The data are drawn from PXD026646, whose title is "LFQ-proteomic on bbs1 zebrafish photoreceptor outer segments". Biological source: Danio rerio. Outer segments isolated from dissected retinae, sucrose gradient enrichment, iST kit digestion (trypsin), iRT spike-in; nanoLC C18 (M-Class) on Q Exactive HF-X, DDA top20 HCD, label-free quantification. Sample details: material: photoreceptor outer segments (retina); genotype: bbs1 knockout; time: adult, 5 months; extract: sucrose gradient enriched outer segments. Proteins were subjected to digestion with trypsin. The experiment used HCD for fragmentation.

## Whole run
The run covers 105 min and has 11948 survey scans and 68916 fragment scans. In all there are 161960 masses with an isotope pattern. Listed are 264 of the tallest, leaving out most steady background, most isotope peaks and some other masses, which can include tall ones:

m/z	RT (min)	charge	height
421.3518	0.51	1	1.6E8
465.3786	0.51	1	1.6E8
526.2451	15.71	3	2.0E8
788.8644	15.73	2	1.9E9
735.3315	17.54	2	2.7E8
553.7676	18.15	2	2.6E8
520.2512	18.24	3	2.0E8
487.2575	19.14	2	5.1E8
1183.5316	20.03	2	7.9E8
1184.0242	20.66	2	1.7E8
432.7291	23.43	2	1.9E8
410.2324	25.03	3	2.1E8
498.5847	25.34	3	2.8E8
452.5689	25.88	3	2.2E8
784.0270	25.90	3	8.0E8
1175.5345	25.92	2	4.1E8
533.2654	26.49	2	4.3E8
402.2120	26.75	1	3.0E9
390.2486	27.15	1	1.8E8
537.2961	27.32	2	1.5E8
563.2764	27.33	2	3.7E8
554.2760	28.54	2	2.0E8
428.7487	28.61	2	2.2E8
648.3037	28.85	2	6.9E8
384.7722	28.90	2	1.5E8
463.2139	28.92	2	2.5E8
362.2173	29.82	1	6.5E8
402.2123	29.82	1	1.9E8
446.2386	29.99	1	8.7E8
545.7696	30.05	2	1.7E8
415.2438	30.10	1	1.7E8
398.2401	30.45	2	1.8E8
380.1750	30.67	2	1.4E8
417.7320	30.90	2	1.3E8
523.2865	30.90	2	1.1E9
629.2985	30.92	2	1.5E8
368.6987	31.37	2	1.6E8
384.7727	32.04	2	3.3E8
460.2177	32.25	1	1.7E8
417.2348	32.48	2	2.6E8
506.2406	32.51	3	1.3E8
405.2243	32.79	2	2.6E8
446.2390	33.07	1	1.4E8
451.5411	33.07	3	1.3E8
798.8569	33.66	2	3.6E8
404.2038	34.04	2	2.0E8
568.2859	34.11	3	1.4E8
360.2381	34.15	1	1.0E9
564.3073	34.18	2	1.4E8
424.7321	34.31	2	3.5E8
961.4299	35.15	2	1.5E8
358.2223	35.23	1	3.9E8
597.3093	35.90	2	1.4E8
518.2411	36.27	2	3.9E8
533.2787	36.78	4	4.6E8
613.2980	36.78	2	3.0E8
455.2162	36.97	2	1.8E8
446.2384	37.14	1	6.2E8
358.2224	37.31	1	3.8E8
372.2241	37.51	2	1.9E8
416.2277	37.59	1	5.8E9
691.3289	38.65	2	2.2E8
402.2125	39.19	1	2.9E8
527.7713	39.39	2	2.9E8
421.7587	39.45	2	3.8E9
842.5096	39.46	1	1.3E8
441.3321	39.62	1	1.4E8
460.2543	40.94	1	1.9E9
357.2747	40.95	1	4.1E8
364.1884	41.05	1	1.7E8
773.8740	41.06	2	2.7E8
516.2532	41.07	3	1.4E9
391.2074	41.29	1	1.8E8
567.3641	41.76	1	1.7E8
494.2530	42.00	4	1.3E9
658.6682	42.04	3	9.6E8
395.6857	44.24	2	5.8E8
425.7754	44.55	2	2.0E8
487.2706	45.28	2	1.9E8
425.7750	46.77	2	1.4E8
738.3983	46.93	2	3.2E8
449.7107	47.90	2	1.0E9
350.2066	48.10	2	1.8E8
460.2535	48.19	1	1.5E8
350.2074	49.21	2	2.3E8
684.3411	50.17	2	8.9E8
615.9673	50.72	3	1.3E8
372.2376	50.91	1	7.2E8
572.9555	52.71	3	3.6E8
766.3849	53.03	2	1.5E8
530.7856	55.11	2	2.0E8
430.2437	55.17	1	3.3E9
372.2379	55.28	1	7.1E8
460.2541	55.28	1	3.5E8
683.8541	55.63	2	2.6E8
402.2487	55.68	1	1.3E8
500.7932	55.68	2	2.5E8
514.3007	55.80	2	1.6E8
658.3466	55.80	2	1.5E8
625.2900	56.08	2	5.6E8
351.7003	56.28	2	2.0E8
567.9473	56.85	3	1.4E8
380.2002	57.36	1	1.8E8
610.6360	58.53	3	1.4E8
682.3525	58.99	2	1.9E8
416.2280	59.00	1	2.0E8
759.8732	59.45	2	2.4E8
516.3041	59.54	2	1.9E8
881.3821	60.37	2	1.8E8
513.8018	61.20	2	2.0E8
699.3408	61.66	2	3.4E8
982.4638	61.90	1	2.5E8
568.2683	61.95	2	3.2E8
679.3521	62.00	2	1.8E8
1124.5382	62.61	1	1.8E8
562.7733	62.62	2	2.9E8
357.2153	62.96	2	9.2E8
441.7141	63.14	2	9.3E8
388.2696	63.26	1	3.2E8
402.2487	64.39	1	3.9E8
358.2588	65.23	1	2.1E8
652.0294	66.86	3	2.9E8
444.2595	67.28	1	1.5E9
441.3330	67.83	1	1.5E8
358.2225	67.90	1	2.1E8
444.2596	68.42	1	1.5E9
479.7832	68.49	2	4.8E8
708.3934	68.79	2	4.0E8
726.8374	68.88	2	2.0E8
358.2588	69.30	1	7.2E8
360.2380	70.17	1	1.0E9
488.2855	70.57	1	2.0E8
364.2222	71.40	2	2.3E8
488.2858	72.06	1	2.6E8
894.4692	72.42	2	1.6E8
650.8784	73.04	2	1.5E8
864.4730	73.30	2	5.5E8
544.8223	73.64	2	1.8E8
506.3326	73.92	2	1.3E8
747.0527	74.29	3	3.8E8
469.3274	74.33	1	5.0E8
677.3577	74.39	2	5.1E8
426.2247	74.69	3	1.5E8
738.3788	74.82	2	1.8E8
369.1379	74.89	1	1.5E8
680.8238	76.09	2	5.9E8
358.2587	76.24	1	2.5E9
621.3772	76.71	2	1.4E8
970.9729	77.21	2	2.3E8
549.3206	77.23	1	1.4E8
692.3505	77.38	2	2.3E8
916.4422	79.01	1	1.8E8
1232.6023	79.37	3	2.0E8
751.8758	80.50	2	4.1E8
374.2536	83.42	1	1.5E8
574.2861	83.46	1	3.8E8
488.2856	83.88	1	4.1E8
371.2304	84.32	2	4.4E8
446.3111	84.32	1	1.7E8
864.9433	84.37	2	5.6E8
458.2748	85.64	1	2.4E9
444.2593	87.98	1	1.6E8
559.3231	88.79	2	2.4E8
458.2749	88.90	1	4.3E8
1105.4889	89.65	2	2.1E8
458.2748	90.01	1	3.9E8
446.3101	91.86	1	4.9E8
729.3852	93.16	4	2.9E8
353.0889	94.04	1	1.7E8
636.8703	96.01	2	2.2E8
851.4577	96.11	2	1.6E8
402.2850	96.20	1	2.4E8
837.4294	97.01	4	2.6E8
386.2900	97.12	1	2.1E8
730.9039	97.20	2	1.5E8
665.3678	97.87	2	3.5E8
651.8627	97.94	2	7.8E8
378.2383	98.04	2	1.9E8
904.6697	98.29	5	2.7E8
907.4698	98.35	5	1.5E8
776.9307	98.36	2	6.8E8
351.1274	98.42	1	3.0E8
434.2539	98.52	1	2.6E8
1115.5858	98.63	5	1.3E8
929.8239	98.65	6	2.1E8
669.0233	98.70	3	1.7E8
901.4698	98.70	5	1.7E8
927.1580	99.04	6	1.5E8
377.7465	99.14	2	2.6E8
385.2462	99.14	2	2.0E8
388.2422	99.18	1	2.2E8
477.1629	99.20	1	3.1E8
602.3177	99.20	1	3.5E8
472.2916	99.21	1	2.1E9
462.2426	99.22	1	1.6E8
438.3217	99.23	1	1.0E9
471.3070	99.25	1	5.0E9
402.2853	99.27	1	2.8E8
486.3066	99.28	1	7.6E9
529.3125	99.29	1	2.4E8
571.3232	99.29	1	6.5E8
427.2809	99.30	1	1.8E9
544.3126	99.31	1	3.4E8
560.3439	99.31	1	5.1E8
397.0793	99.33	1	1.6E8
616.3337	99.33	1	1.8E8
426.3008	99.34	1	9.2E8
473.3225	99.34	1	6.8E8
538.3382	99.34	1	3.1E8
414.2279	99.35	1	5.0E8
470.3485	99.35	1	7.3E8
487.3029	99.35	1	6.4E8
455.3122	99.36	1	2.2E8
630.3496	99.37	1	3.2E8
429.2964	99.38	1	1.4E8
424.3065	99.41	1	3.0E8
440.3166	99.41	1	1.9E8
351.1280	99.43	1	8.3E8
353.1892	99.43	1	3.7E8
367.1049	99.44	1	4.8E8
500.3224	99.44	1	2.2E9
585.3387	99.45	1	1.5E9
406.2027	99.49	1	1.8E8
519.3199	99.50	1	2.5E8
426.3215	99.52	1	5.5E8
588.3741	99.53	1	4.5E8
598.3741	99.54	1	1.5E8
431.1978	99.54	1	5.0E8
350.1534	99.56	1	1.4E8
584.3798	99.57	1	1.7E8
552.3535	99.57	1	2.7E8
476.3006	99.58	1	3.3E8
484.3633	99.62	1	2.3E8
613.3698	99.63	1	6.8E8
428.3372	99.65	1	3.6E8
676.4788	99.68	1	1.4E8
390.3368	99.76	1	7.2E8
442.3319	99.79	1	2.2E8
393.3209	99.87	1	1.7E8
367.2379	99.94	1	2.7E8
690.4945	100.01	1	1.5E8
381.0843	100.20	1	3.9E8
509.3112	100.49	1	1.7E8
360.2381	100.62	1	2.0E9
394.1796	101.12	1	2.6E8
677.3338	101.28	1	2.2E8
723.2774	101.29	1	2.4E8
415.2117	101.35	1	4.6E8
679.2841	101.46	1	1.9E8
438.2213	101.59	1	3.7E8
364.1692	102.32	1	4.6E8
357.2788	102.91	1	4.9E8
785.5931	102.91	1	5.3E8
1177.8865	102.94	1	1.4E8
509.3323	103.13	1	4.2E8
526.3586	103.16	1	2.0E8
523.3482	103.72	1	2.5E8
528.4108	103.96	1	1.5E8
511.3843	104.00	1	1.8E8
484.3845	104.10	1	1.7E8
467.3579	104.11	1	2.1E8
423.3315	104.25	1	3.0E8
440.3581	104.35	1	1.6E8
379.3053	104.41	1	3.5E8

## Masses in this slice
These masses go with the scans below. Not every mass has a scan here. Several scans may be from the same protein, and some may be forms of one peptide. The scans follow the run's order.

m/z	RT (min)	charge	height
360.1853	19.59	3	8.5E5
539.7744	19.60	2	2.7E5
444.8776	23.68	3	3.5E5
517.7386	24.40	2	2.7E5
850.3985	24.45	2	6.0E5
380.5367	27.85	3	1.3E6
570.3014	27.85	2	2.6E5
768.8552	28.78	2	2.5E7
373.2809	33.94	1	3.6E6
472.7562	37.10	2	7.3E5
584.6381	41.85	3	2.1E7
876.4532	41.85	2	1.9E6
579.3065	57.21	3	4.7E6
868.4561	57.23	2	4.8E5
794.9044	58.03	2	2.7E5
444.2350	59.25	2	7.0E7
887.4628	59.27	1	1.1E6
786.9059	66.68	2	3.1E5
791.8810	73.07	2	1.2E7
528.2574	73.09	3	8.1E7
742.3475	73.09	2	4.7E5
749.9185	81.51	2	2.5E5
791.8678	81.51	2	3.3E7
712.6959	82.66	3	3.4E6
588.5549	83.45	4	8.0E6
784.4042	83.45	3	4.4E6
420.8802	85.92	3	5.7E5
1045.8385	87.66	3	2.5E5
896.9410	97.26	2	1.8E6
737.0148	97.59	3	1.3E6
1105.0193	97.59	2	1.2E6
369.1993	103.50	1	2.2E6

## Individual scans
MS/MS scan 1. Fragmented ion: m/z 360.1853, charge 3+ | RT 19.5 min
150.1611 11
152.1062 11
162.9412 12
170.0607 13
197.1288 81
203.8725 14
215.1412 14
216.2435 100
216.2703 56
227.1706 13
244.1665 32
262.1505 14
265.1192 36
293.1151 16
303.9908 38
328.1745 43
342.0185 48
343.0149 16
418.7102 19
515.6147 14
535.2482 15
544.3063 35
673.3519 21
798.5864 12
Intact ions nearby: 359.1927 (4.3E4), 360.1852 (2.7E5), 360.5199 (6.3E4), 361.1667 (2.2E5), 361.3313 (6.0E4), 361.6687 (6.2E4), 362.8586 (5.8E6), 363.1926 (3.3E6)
Match: ELYEDGKPK (firm)
Source protein: Serine/threonine-protein phosphatase (ppp3ccb, A0A8M2B1V9)
Fragment assignments:
244.17,y2 +PK
215.14,y4²⁺ +GK
544.31,y5 +D
673.35,y6 +E
418.71,y7²⁺ +Y
535.25,b4
328.17,y6-H2O²⁺

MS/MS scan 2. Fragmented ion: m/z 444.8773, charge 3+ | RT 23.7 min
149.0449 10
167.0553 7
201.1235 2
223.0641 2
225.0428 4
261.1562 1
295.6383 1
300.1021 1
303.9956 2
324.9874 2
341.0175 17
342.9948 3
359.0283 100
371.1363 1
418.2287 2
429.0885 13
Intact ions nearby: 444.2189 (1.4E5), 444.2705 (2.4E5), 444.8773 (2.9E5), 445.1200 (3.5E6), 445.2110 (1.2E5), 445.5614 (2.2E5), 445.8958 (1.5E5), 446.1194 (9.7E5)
Match: GANFHEVTTDNK (tentative)
Source protein: Glycine receptor subunit alphaZ1 (glra1, O93430), if the peptide is right
Fragment assignments:
261.16,y2 +NK

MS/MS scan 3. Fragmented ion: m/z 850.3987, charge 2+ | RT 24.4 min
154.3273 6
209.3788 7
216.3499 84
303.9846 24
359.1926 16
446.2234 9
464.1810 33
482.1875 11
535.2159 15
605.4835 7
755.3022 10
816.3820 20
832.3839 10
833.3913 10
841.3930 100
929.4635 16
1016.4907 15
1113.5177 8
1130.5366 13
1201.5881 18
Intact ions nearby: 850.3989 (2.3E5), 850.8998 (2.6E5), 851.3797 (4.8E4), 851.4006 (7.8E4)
Match: QPDGTANSINAANSPDK (good)
Source protein: Serine/threonine-protein phosphatase (ppp3ccb, A0A8M2B1V9)
Fragment assignments:
359.19,y3 +PDK
446.22,y4 +S
816.38,y8
929.46,y9 +I
1016.49,y10 +S
1130.54,y11 +N
1201.59,y12 +A
1113.52,y11-NH3
482.19,b5-NH3
841.39,parent-H2O²⁺

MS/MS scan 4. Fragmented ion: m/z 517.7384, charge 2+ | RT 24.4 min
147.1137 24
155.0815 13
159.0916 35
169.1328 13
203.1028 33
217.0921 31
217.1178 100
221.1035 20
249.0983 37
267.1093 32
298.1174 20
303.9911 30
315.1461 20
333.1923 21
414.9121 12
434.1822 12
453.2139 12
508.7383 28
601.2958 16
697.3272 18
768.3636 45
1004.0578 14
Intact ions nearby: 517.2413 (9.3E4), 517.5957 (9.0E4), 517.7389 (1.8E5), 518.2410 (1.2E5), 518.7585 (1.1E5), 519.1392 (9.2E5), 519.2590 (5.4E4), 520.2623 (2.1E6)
Match: EHANSYWK (good)
Source protein: Novel protein (CH211-31O18.3-001, Q1LYP9)
Fragment assignments:
147.11,y1 +K
333.19,y2 +W
697.33,y5 +NSY
768.36,y6 +A
453.21,y7²⁺ +H
267.11,b2 +EH
249.10,b2-H2O
434.18,b4-H2O
508.74,parent-H2O²⁺
159.09,imm. W

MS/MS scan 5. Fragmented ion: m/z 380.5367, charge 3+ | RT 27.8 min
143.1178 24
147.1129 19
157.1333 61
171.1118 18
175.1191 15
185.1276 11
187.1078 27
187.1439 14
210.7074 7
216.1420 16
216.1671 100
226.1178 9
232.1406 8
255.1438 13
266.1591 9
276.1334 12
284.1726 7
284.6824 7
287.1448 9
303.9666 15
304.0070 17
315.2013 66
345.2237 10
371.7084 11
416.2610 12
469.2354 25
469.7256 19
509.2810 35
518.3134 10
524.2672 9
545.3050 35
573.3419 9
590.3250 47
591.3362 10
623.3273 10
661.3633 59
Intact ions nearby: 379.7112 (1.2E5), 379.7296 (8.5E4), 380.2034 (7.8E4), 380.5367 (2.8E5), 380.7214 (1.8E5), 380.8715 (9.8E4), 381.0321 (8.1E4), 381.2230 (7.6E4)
Match: AIQGFNPQHK (good)
Source protein: Serine/threonine-protein phosphatase (ppp3ccb, A0A8M2B1V9)
Fragment assignments:
147.11,y1 +K
284.17,y2 +H
509.28,y4 +PQ
255.14,y4²⁺
623.33,y5 +N
185.13,b2 +AI
266.16,y2-H2O
469.73,y8-NH3²⁺
157.13,a2

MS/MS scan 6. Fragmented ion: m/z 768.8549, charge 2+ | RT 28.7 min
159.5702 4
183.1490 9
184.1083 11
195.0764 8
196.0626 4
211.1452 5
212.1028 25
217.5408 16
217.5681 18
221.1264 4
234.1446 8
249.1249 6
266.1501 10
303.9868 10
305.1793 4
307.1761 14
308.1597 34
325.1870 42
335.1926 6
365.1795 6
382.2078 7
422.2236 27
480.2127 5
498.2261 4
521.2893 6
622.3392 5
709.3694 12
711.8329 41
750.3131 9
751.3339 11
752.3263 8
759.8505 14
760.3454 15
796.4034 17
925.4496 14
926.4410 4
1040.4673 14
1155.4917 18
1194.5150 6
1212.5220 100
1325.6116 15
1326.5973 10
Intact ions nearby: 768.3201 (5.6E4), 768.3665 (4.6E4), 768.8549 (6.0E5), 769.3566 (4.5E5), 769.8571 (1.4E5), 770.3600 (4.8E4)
Match: NPLGDDESSTVSTSK (firm)
Source protein: Green-sensitive opsin-3 (opn1mw3, Q8AYM7) (or a close relative)
Fragment assignments:
234.14,y2 +SK
335.19,y3 +T
422.22,y4 +S
521.29,y5 +V
622.34,y6 +T
709.37,y7 +S
796.40,y8 +S
925.45,y9 +E
1040.47,y10 +D
1155.49,y11 +D
1212.52,y12 +G
1325.61,y13 +L
711.83,y14²⁺ +P
212.10,b2 +NP
325.19,b3 +L
382.21,b4 +G
1194.52,y12-H2O
195.08,b2-NH3
307.18,b3-H2O
308.16,b3-NH3
365.18,b4-NH3
480.21,b5-NH3
184.11,a2
759.85,parent-H2O²⁺
760.35,parent-NH3²⁺
183.15,PL-CO internal
211.15,PL internal

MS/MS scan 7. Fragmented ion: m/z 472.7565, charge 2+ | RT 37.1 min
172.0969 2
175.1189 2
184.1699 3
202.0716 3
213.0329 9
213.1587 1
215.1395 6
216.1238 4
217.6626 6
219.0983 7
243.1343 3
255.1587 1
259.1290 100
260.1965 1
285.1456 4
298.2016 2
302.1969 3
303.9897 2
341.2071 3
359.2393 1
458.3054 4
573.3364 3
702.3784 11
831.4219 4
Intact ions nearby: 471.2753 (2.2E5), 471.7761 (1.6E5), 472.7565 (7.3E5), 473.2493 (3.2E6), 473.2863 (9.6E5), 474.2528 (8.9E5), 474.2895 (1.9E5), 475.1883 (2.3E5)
Match: LEEDVALR (firm)
Source protein: Serine/threonine-protein phosphatase (ppp3ccb, A0A8M2B1V9)
Fragment assignments:
175.12,y1 +R
359.24,y3 +AL
458.31,y4 +V
573.34,y5 +D
702.38,y6 +E
831.42,y7 +E
243.13,b2 +LE
215.14,a2

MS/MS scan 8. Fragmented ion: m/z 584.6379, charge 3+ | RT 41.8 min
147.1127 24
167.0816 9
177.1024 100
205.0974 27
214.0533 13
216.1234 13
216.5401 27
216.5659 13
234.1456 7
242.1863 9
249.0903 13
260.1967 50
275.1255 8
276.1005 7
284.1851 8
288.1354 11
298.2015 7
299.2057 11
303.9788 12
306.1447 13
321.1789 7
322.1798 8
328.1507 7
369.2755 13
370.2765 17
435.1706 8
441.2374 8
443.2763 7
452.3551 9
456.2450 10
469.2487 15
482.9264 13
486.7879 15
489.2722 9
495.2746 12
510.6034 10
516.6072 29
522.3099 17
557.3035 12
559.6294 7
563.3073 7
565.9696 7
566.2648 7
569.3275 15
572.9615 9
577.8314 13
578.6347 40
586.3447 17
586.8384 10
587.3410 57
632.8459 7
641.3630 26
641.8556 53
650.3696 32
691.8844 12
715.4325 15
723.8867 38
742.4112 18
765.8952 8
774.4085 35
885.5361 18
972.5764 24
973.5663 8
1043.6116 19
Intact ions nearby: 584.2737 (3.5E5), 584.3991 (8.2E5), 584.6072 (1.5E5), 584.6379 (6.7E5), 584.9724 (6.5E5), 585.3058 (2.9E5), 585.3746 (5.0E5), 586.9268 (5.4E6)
Match: GFTM(+15.99)QQASGIKPTELK (firm)
Source protein: Cellular retinaldehyde-binding protein b (rlbp1b, Q6P027)
Fragment assignments:
147.11,y1 +K
260.20,y2 +L
587.34,y5 +PTE
715.43,y6 +K
885.54,y8 +GI
443.28,y8²⁺
972.58,y9 +S
486.79,y9²⁺
1043.61,y10 +A
522.31,y10²⁺
586.34,y11²⁺ +Q
650.37,y12²⁺ +Q
723.89,y13²⁺ +M(+15.99)
482.93,y13³⁺
774.41,y14²⁺ +T
516.61,y14³⁺
205.10,b2 +GF
306.14,b3 +T
242.19,y2-H2O
569.33,y5-H2O
577.83,y11-NH3²⁺
641.36,y12-H2O²⁺
641.86,y12-NH3²⁺
691.88,y13-CH4SO²⁺
742.41,y14-CH4SO²⁺
765.90,y14-NH3²⁺
288.14,b3-H2O
435.17,b4-H2O
177.10,a2
563.31,parent-CH4SO³⁺
578.63,parent-H2O³⁺
249.09,TM(+15.99) internal
276.10,M(+15.99)Q internal
299.21,GIK internal
328.15,PTE internal
441.24,PTEL internal
456.25,KPTE internal

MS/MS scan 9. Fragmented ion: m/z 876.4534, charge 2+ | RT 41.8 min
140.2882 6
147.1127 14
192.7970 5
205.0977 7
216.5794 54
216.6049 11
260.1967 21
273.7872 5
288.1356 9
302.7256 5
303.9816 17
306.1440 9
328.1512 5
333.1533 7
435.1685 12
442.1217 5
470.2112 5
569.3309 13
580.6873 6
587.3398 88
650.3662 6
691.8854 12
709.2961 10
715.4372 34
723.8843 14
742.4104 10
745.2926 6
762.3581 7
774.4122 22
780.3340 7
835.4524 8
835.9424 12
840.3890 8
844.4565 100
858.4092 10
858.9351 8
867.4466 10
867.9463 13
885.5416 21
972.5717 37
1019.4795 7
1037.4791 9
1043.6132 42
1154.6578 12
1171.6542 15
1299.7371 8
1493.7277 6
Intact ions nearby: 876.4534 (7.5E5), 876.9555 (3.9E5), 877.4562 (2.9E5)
Same neutral mass as scan 8, at another charge and at about the same time. The peaks in common include that scan's y5, y6, y8, y9, y10, y12²⁺, y13²⁺ and y14²⁺.
Match: GFTM(+15.99)QQASGIKPTELK (firm)
Source protein: Cellular retinaldehyde-binding protein b (rlbp1b, Q6P027)
Fragment assignments:
147.11,y1 +K
260.20,y2 +L
587.34,y5 +PTE
715.44,y6 +K
885.54,y8 +GI
972.57,y9 +S
1043.61,y10 +A
1171.65,y11 +Q
1299.74,y12 +Q
650.37,y12²⁺
723.88,y13²⁺ +M(+15.99)
774.41,y14²⁺ +T
205.10,b2 +GF
306.14,b3 +T
709.30,b6 +M(+15.99)QQ
780.33,b7 +A
1037.48,b10 +SGI
569.33,y5-H2O
691.89,y13-CH4SO²⁺
742.41,y14-CH4SO²⁺
288.14,b3-H2O
435.17,b4-H2O
844.46,parent-CH4SO²⁺
867.45,parent-H2O²⁺
867.95,parent-NH3²⁺
328.15,PTE internal

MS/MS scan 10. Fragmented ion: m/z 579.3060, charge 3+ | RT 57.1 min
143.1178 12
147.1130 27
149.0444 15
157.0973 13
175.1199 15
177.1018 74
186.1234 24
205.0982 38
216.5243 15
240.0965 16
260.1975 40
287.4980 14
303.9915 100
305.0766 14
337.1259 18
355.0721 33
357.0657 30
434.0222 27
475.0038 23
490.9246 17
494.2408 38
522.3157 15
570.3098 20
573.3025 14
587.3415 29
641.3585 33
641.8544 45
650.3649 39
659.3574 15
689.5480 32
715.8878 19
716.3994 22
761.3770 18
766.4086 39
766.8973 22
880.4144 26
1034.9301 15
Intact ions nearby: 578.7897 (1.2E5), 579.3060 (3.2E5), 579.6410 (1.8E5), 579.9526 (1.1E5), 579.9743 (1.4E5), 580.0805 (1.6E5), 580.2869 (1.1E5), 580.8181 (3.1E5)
Against scan 8, the neutral mass is about 16.00 Da lighter. Recurring here: that scan's b2, y1, y2, y5, y10²⁺ and y12²⁺. Shifted by that mass, divided by the ion's charge: scan 8's y13²⁺ to 715.89, y14²⁺ to 766.41.
Match: GFTMQQASGIKPTELK (good)
Source protein: Cellular retinaldehyde-binding protein b (rlbp1b, Q6P027)
Fragment assignments:
147.11,y1 +K
260.20,y2 +L
587.34,y5 +PTE
522.32,y10²⁺
650.36,y12²⁺ +QQ
715.89,y13²⁺ +M
766.41,y14²⁺ +T
205.10,b2 +GF
570.31,y5-NH3
641.36,y12-H2O²⁺
641.85,y12-NH3²⁺
177.10,a2
573.30,parent-H2O³⁺

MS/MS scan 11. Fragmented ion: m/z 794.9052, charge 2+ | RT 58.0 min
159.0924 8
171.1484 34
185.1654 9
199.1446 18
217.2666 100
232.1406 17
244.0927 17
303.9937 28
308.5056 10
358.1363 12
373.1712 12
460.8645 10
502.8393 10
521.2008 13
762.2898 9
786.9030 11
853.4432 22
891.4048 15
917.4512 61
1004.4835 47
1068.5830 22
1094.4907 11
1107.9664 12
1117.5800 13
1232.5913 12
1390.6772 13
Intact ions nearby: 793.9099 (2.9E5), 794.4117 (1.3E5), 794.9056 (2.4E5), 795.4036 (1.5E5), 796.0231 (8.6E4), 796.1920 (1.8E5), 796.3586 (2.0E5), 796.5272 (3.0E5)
Match: VVGTDISPAQLEM(+15.99)GR (good)
Source protein: Novel protein (CH211-31O18.3-001, Q1LYP9)
Fragment assignments:
232.14,y2 +GR
917.45,y8
1004.48,y9 +S
1117.58,y10 +I
1232.59,y11 +D
1390.68,y13 +GT
199.14,b2 +VV
171.15,a2
373.17,VGTD internal

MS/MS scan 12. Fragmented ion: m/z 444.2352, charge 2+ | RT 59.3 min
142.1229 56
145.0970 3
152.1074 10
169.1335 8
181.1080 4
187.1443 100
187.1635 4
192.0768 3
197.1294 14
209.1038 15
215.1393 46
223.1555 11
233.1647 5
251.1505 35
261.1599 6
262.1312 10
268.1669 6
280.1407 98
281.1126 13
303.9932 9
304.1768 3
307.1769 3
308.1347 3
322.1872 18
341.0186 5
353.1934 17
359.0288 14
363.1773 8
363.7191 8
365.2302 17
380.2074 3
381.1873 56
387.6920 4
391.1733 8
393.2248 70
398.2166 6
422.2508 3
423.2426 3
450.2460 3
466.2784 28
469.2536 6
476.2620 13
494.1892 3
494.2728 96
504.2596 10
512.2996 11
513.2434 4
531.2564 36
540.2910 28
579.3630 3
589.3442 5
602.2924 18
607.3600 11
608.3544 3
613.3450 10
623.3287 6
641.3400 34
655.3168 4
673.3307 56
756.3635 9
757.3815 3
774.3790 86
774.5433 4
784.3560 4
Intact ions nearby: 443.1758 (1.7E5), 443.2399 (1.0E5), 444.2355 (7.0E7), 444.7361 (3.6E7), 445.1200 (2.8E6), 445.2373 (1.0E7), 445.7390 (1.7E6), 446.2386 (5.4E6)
Match: ITAAHLFD (firm)
Source protein: Cellular retinaldehyde-binding protein b (rlbp1b, Q6P027)
Fragment assignments:
281.11,y2 +FD
531.26,y4 +HL
602.29,y5 +A
673.33,y6 +A
774.38,y7 +T
387.69,y7²⁺
215.14,b2 +IT
494.27,b5 +AAH
607.36,b6 +L
513.24,y4-H2O
655.32,y6-H2O
756.36,y7-H2O
197.13,b2-H2O
268.17,b3-H2O
476.26,b5-H2O
589.34,b6-H2O
187.14,a2
466.28,a5
579.36,a6
181.11,AH-CO internal
209.10,AH internal
223.16,HL-CO internal
233.16,LF-CO internal
251.15,HL internal
261.16,LF internal
280.14,AAH internal
322.19,AHL internal
381.19,TAAH internal
393.22,AAHL internal
398.22,HLF internal
469.25,AHLF internal

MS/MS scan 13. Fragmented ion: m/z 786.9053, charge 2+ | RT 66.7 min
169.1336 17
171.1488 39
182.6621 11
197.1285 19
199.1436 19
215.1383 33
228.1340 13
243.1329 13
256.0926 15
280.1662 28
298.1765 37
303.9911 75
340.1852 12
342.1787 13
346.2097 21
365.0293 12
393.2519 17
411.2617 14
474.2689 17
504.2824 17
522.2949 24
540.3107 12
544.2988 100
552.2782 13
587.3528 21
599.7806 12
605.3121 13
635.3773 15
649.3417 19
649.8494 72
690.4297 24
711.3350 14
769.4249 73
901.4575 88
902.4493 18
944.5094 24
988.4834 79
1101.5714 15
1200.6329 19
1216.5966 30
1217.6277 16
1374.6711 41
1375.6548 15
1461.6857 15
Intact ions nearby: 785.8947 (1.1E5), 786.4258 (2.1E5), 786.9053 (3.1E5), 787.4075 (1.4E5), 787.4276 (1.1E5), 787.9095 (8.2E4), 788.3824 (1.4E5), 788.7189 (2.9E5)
Compared with scan 11, the neutral mass is about 16.00 Da lighter. Recurring here: scan 11's b2. Shifted by that mass: scan 11's y8 to 901.46, y9 to 988.48, y10 to 1101.57, y11 to 1216.60, y13 to 1374.67.
Match: VVGTDISPAQLEMGR (good)
Source protein: Novel protein (CH211-31O18.3-001, Q1LYP9)
Fragment assignments:
605.31,y5
901.46,y8 +PAQ
988.48,y9 +S
1101.57,y10 +I
1216.60,y11 +D
1374.67,y13 +GT
199.14,b2 +VV
171.15,a2
280.17,ISP-H2O internal
298.18,ISP internal

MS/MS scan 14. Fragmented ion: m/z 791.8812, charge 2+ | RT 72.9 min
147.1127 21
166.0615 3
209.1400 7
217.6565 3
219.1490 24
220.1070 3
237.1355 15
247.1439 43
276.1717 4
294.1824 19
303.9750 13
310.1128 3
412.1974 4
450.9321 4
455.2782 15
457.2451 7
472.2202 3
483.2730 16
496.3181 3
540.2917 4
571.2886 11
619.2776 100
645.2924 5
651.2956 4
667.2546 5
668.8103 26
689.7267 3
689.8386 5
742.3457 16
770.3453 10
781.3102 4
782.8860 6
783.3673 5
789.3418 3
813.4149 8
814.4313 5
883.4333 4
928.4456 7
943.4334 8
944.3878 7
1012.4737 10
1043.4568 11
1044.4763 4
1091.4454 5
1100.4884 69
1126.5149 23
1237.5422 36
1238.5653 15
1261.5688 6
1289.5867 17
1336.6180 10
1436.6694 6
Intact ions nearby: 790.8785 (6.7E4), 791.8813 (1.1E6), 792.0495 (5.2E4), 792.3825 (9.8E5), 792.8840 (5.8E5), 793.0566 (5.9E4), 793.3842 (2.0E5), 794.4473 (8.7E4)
Match: VFVHGDDLENYFK (firm)
Source protein: Cellular retinaldehyde-binding protein b (rlbp1b, Q6P027)
Fragment assignments:
147.11,y1 +K
294.18,y2 +F
457.25,y3 +Y
571.29,y4 +N
813.41,y6 +LE
928.45,y7 +D
1043.46,y8 +D
1100.49,y9 +G
1237.54,y10 +H
619.28,y10²⁺
1336.62,y11 +V
668.81,y11²⁺
742.35,y12²⁺ +F
247.14,b2 +VF
483.27,b4 +VH
540.29,b5 +G
770.35,b7 +DD
883.43,b8 +L
1012.47,b9 +E
1126.51,b10 +N
1289.59,b11 +Y
645.29,b11²⁺
276.17,y2-H2O
219.15,a2
455.28,a4
783.37,parent-NH3²⁺
209.14,VH-CO internal
237.14,VH internal
310.11,HGD internal

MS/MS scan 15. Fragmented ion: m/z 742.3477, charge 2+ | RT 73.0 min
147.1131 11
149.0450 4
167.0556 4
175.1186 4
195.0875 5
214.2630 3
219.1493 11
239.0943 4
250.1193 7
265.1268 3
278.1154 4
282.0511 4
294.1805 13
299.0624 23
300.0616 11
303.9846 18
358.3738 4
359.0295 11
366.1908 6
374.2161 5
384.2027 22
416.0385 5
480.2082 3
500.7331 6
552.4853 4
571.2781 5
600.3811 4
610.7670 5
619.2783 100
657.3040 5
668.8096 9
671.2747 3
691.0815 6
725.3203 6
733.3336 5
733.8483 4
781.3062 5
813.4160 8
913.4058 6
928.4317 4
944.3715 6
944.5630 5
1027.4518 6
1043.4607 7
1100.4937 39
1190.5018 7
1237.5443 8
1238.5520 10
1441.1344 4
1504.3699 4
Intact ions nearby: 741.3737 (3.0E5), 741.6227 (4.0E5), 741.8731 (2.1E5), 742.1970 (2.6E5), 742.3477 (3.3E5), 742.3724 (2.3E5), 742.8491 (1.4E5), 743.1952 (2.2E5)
Against scan 14, the neutral mass is about 99.07 Da lighter. The two peak together, so the shorter may have broken off the longer in the ion source. Recurring here: that scan's y4, y6, y7, y8, y9, y10, y10²⁺ and y11²⁺. Moved by the same mass: scan 14's b4 to 384.20 (b3 here), b7 to 671.27 (b6 here), b9 to 913.41 (b8 here), b10 to 1027.45 (b9 here), b11 to 1190.50 (b10 here).
Match: FVHGDDLENYFK (firm)
Source protein: Cellular retinaldehyde-binding protein b (rlbp1b, Q6P027)
Fragment assignments:
147.11,y1 +K
294.18,y2 +F
571.28,y4 +NY
813.42,y6 +LE
928.43,y7 +D
1043.46,y8 +D
1100.49,y9 +G
1237.54,y10 +H
619.28,y10²⁺
668.81,y11²⁺ +V
384.20,b3 +FVH
671.27,b6 +GDD
913.41,b8 +LE
1027.45,b9 +N
1190.50,b10 +Y
610.77,y10-NH3²⁺
366.19,b3-H2O
219.15,a2
733.33,parent-H2O²⁺
195.09,HG internal
250.12,NY-CO internal
278.12,NY internal
1238.55,y10 isotope

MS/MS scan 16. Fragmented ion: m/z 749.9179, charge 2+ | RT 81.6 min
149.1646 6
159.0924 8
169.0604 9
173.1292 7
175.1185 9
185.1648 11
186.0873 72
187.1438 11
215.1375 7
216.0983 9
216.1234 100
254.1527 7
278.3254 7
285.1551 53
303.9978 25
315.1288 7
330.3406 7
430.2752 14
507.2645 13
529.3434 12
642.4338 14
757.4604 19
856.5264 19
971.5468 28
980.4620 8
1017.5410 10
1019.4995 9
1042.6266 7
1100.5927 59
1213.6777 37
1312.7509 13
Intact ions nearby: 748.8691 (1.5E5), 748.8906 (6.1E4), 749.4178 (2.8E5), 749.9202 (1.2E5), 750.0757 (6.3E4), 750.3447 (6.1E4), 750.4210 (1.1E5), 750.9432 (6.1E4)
Match: GQVIEDVDLVGVVR as its M+1 isotope (firm)
Source protein: SURF1-like protein (surf1, A1L248)
Fragment assignments:
175.12,y1 +R
430.28,y4 +GVV
529.34,y5 +V
642.43,y6 +L
757.46,y7 +D
856.53,y8 +V
971.55,y9 +D
1100.59,y10 +E
1213.68,y11 +I
1312.75,y12 +V
186.09,b2 +GQ
285.16,b3 +V
169.06,b2-NH3

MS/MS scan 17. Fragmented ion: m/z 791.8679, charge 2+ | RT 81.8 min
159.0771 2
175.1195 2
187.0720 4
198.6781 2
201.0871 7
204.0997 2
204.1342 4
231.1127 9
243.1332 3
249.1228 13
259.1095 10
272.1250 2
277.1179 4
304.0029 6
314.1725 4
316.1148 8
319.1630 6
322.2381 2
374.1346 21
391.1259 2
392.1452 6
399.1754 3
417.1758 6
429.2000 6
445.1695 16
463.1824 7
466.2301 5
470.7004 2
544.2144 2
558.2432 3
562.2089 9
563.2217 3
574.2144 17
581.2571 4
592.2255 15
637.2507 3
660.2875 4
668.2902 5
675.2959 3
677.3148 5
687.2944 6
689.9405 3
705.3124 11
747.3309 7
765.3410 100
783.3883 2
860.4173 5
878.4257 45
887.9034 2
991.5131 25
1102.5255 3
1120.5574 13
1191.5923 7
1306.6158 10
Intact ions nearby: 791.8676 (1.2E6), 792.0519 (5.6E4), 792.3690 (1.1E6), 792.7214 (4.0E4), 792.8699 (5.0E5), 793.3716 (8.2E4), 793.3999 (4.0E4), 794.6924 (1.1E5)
Match: EFDAEILPSDFDGK (firm)
Source protein: Cellular retinaldehyde-binding protein b (rlbp1b, Q6P027)
Fragment assignments:
204.13,y2 +GK
319.16,y3 +D
466.23,y4 +F
581.26,y5 +D
668.29,y6 +S
765.34,y7 +P
878.43,y8 +L
991.51,y9 +I
1120.56,y10 +E
1191.59,y11 +A
1306.62,y12 +D
277.12,b2 +EF
392.15,b3 +D
463.18,b4 +A
592.23,b5 +E
705.31,b6 +I
747.33,y7-H2O
860.42,y8-H2O
259.11,b2-H2O
374.13,b3-H2O
445.17,b4-H2O
574.21,b5-H2O
687.29,b6-H2O
249.12,a2
677.31,a6
159.08,DA-CO internal
187.07,DA internal
201.09,AE internal
243.13,EI internal
314.17,AEI internal
316.11,DAE internal
429.20,DAEI internal

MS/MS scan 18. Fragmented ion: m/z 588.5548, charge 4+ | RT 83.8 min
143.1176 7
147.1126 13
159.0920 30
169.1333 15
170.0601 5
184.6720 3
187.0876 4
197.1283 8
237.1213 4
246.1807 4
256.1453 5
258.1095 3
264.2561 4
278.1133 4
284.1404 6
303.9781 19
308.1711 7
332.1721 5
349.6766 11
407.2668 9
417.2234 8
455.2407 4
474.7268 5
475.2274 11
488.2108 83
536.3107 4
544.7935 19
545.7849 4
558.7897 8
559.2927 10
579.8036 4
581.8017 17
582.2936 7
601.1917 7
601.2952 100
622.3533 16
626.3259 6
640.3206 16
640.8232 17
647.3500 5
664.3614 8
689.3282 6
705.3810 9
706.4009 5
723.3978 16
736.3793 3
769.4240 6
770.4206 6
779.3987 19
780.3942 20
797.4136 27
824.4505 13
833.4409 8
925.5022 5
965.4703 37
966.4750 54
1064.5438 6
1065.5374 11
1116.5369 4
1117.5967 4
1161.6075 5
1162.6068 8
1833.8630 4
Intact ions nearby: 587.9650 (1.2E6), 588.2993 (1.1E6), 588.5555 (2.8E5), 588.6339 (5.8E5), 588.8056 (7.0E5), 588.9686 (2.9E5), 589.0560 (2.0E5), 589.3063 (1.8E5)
Match: AVHFIHQPWYFTTTYNVVK (firm)
Source protein: Cellular retinaldehyde-binding protein b (rlbp1b, Q6P027)
Fragment assignments:
147.11,y1 +K
246.18,y2 +V
622.35,y5 +YNV
723.40,y6 +T
824.45,y7 +T
925.50,y8 +T
308.17,b3 +AVH
455.24,b4 +F
705.38,b6 +IH
833.44,b7 +Q
417.22,b7²⁺
558.79,b9²⁺ +PW
640.32,b10²⁺ +Y
143.12,a2
159.09,imm. W
559.29,b9²⁺ isotope
640.82,b10²⁺ isotope

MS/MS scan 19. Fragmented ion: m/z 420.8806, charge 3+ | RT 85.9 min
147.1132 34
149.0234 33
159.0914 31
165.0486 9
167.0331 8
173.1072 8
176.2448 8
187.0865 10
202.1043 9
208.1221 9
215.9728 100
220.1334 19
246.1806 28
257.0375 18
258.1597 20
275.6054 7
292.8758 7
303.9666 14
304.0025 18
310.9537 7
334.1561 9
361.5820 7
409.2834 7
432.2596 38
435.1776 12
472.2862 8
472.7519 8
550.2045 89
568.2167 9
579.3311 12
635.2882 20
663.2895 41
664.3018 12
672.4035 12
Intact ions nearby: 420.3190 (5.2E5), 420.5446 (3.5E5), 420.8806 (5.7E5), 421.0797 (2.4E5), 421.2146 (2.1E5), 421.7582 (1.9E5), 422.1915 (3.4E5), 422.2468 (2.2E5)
Match: EWHDLFWVK as its M+1 isotope (firm)
Source protein: Novel protein (CH211-31O18.3-001, Q1LYP9)
Fragment assignments:
147.11,y1 +K
246.18,y2 +V
432.26,y3 +W
579.33,y4 +F
472.75,y7²⁺ +HDL
568.22,b4
208.12,y3-NH3²⁺
435.18,b3-H2O
550.20,b4-H2O
275.61,b4-H2O²⁺
663.29,b5-H2O
334.16,FW internal
159.09,imm. W

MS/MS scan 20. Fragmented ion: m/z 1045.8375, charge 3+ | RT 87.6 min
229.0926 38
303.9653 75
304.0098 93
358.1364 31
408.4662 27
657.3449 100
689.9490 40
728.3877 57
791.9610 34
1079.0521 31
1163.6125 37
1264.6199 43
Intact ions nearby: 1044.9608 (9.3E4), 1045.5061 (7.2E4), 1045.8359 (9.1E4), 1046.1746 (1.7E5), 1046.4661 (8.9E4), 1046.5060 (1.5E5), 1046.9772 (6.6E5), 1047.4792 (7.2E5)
Match: NNEYSSNGLAVDVGC(+57.02)GSGQGTLLLAPHFTR as its M+1 isotope (tentative)
Source protein: Novel protein (CH211-31O18.3-001, Q1LYP9), if the peptide is right
Fragment assignments:
657.34,y5
728.39,y6 +A
1163.61,y23²⁺
229.09,b2 +NN
358.14,b3 +E

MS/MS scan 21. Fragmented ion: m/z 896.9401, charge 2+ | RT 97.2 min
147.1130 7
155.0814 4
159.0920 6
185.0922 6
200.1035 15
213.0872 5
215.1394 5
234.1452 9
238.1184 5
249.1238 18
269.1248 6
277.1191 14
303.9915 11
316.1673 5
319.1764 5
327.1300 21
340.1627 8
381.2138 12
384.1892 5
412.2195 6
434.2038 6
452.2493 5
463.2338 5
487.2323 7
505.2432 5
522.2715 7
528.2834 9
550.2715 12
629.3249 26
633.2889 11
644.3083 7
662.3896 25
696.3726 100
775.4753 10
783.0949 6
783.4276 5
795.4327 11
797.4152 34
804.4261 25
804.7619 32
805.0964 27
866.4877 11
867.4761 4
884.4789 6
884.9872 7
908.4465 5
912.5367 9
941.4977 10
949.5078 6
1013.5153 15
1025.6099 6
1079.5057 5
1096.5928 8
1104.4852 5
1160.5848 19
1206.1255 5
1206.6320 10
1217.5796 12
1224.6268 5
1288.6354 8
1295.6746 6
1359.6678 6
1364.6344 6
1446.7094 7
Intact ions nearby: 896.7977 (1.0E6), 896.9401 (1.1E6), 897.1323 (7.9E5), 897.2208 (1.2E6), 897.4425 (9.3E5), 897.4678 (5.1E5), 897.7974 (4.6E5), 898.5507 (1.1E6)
Match: GAAFSAQFM(+15.99)AVPAFFSK (firm)
Source protein: Green-sensitive opsin-3 (opn1mw3, Q8AYM7) (or a close relative)
Fragment assignments:
147.11,y1 +K
234.15,y2 +S
381.21,y3 +F
528.28,y4 +F
696.37,y6 +PA
795.43,y7 +V
866.49,y8 +A
1013.52,y9 +M(+15.99)
1160.58,y10 +F
1288.64,y11 +Q
1359.67,y12 +A
1446.71,y13 +S
200.10,b3 +GAA
434.20,b5 +FS
505.24,b6 +A
1295.67,y12-CH4SO
487.23,b6-H2O
1079.51,b11-H2O
316.17,PAF internal
463.23,PAFF internal

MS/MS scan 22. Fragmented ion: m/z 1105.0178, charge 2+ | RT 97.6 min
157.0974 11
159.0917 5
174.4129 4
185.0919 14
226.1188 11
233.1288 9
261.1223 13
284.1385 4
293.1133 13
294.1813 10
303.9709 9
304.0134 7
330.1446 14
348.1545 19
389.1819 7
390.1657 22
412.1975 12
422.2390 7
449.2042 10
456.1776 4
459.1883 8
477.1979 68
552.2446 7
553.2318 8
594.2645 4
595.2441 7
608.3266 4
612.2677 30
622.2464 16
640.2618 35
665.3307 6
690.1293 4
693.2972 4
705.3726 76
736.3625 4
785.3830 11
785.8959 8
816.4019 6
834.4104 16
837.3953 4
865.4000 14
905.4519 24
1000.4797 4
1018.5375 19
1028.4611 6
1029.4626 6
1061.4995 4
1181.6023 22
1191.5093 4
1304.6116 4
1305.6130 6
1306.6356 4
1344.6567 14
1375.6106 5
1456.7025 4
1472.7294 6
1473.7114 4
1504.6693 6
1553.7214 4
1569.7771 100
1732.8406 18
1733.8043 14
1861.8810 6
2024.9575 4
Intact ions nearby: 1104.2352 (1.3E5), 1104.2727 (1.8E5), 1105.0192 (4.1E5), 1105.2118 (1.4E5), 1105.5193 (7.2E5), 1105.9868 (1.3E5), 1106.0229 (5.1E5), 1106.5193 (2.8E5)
Match: SPYEYPQYYLAEPWQFK (firm)
Source protein: Green-sensitive opsin-3 (opn1mw3, Q8AYM7) (or a close relative)
Fragment assignments:
294.18,y2 +FK
422.24,y3 +Q
608.33,y4 +W
705.37,y5 +P
834.41,y6 +E
905.45,y7 +A
1018.54,y8 +L
1181.60,y9 +Y
1344.66,y10 +Y
1472.73,y11 +Q
1569.78,y12 +P
785.38,y12²⁺
1732.84,y13 +Y
1861.88,y14 +E
2024.96,y15 +Y
1061.50,y16²⁺ +P
185.09,b2 +SP
348.15,b3 +Y
477.20,b4 +E
640.26,b5 +Y
1191.51,b9
1375.61,b11 +LA
1504.67,b12 +E
816.40,y6-H2O
330.14,b3-H2O
459.19,b4-H2O
622.25,b5-H2O
157.10,a2
449.20,a4
612.27,a5
226.12,PQ internal
233.13,PY-CO internal
261.12,PY internal
284.14,PW internal
293.11,YE internal
389.18,YPQ internal
390.17,PYE internal
412.20,PWQ internal
456.18,YEY internal
552.24,YPQY internal
553.23,PYEY internal
665.33,PQYYL internal
736.36,PQYYLA internal
159.09,imm. W

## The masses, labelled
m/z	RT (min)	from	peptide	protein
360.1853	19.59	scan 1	ELYEDGKPK	ppp3ccb
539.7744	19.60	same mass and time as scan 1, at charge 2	ELYEDGKPK	ppp3ccb
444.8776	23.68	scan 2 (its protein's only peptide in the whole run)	GANFHEVTTDNK (uncertain)	glra1, if the peptide is right (rests on one peptide)
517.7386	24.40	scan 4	EHANSYWK	CH211-31O18.3-001
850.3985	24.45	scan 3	QPDGTANSINAANSPDK	ppp3ccb
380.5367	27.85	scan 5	AIQGFNPQHK	ppp3ccb
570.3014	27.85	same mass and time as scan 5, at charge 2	AIQGFNPQHK	ppp3ccb
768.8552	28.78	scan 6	NPLGDDESSTVSTSK	opn1mw3 (or a close relative)
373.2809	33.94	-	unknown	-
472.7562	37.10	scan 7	LEEDVALR	ppp3ccb
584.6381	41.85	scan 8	GFTM(+15.99)QQASGIKPTELK	rlbp1b
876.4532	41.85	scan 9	GFTM(+15.99)QQASGIKPTELK	rlbp1b
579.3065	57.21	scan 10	GFTMQQASGIKPTELK	rlbp1b
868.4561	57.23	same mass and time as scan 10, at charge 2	GFTMQQASGIKPTELK	rlbp1b
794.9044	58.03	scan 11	VVGTDISPAQLEM(+15.99)GR	CH211-31O18.3-001
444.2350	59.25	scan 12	ITAAHLFD	rlbp1b
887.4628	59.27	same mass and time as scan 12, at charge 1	ITAAHLFD	rlbp1b
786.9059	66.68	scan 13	VVGTDISPAQLEMGR	CH211-31O18.3-001
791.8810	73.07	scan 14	VFVHGDDLENYFK	rlbp1b
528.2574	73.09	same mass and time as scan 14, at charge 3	VFVHGDDLENYFK	rlbp1b
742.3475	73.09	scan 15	FVHGDDLENYFK	rlbp1b
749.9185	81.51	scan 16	GQVIEDVDLVGVVR as its M+1 isotope	surf1
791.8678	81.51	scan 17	EFDAEILPSDFDGK	rlbp1b
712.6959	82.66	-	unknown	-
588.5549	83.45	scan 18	AVHFIHQPWYFTTTYNVVK	rlbp1b
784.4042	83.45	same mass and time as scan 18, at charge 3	AVHFIHQPWYFTTTYNVVK	rlbp1b
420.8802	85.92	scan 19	EWHDLFWVK as its M+1 isotope	CH211-31O18.3-001
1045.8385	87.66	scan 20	NNEYSSNGLAVDVGC(+57.02)GSGQGTLLLAPHFTR as its M+1 isotope (uncertain)	CH211-31O18.3-001, if the peptide is right
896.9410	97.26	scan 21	GAAFSAQFM(+15.99)AVPAFFSK	opn1mw3 (or a close relative)
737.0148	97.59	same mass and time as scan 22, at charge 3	SPYEYPQYYLAEPWQFK	opn1mw3 (or a close relative)
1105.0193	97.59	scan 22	SPYEYPQYYLAEPWQFK	opn1mw3 (or a close relative)
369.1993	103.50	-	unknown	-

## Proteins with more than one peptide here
- Scans 1, 3, 5 and 7: 4 peptides of Serine/threonine-protein phosphatase (ppp3ccb, A0A8M2B1V9). These scans cover residues 31-39, 53-60, 454-463 and 488-504 of its 511 residues.
- Scans 4, 11, 13 and 19: 3 peptides of Novel protein (CH211-31O18.3-001, Q1LYP9). These scans cover residues 10-17, 66-80 and 196-204 of its 274 residues. Scan 20 may belong here too.
- Scans 6, 21 and 22: 3 peptides of Green-sensitive opsin-3 (opn1mw3, Q8AYM7). These scans cover residues 22-38, 280-296 and 326-340 of its 349 residues. Each could also come from a close relative.
- Scans 8, 9, 10, 12, 14, 15, 17 and 18: 6 peptides of Cellular retinaldehyde-binding protein b (rlbp1b, Q6P027). These scans cover residues 206-221, 237-255, 266-292 and 300-307 of its 307 residues.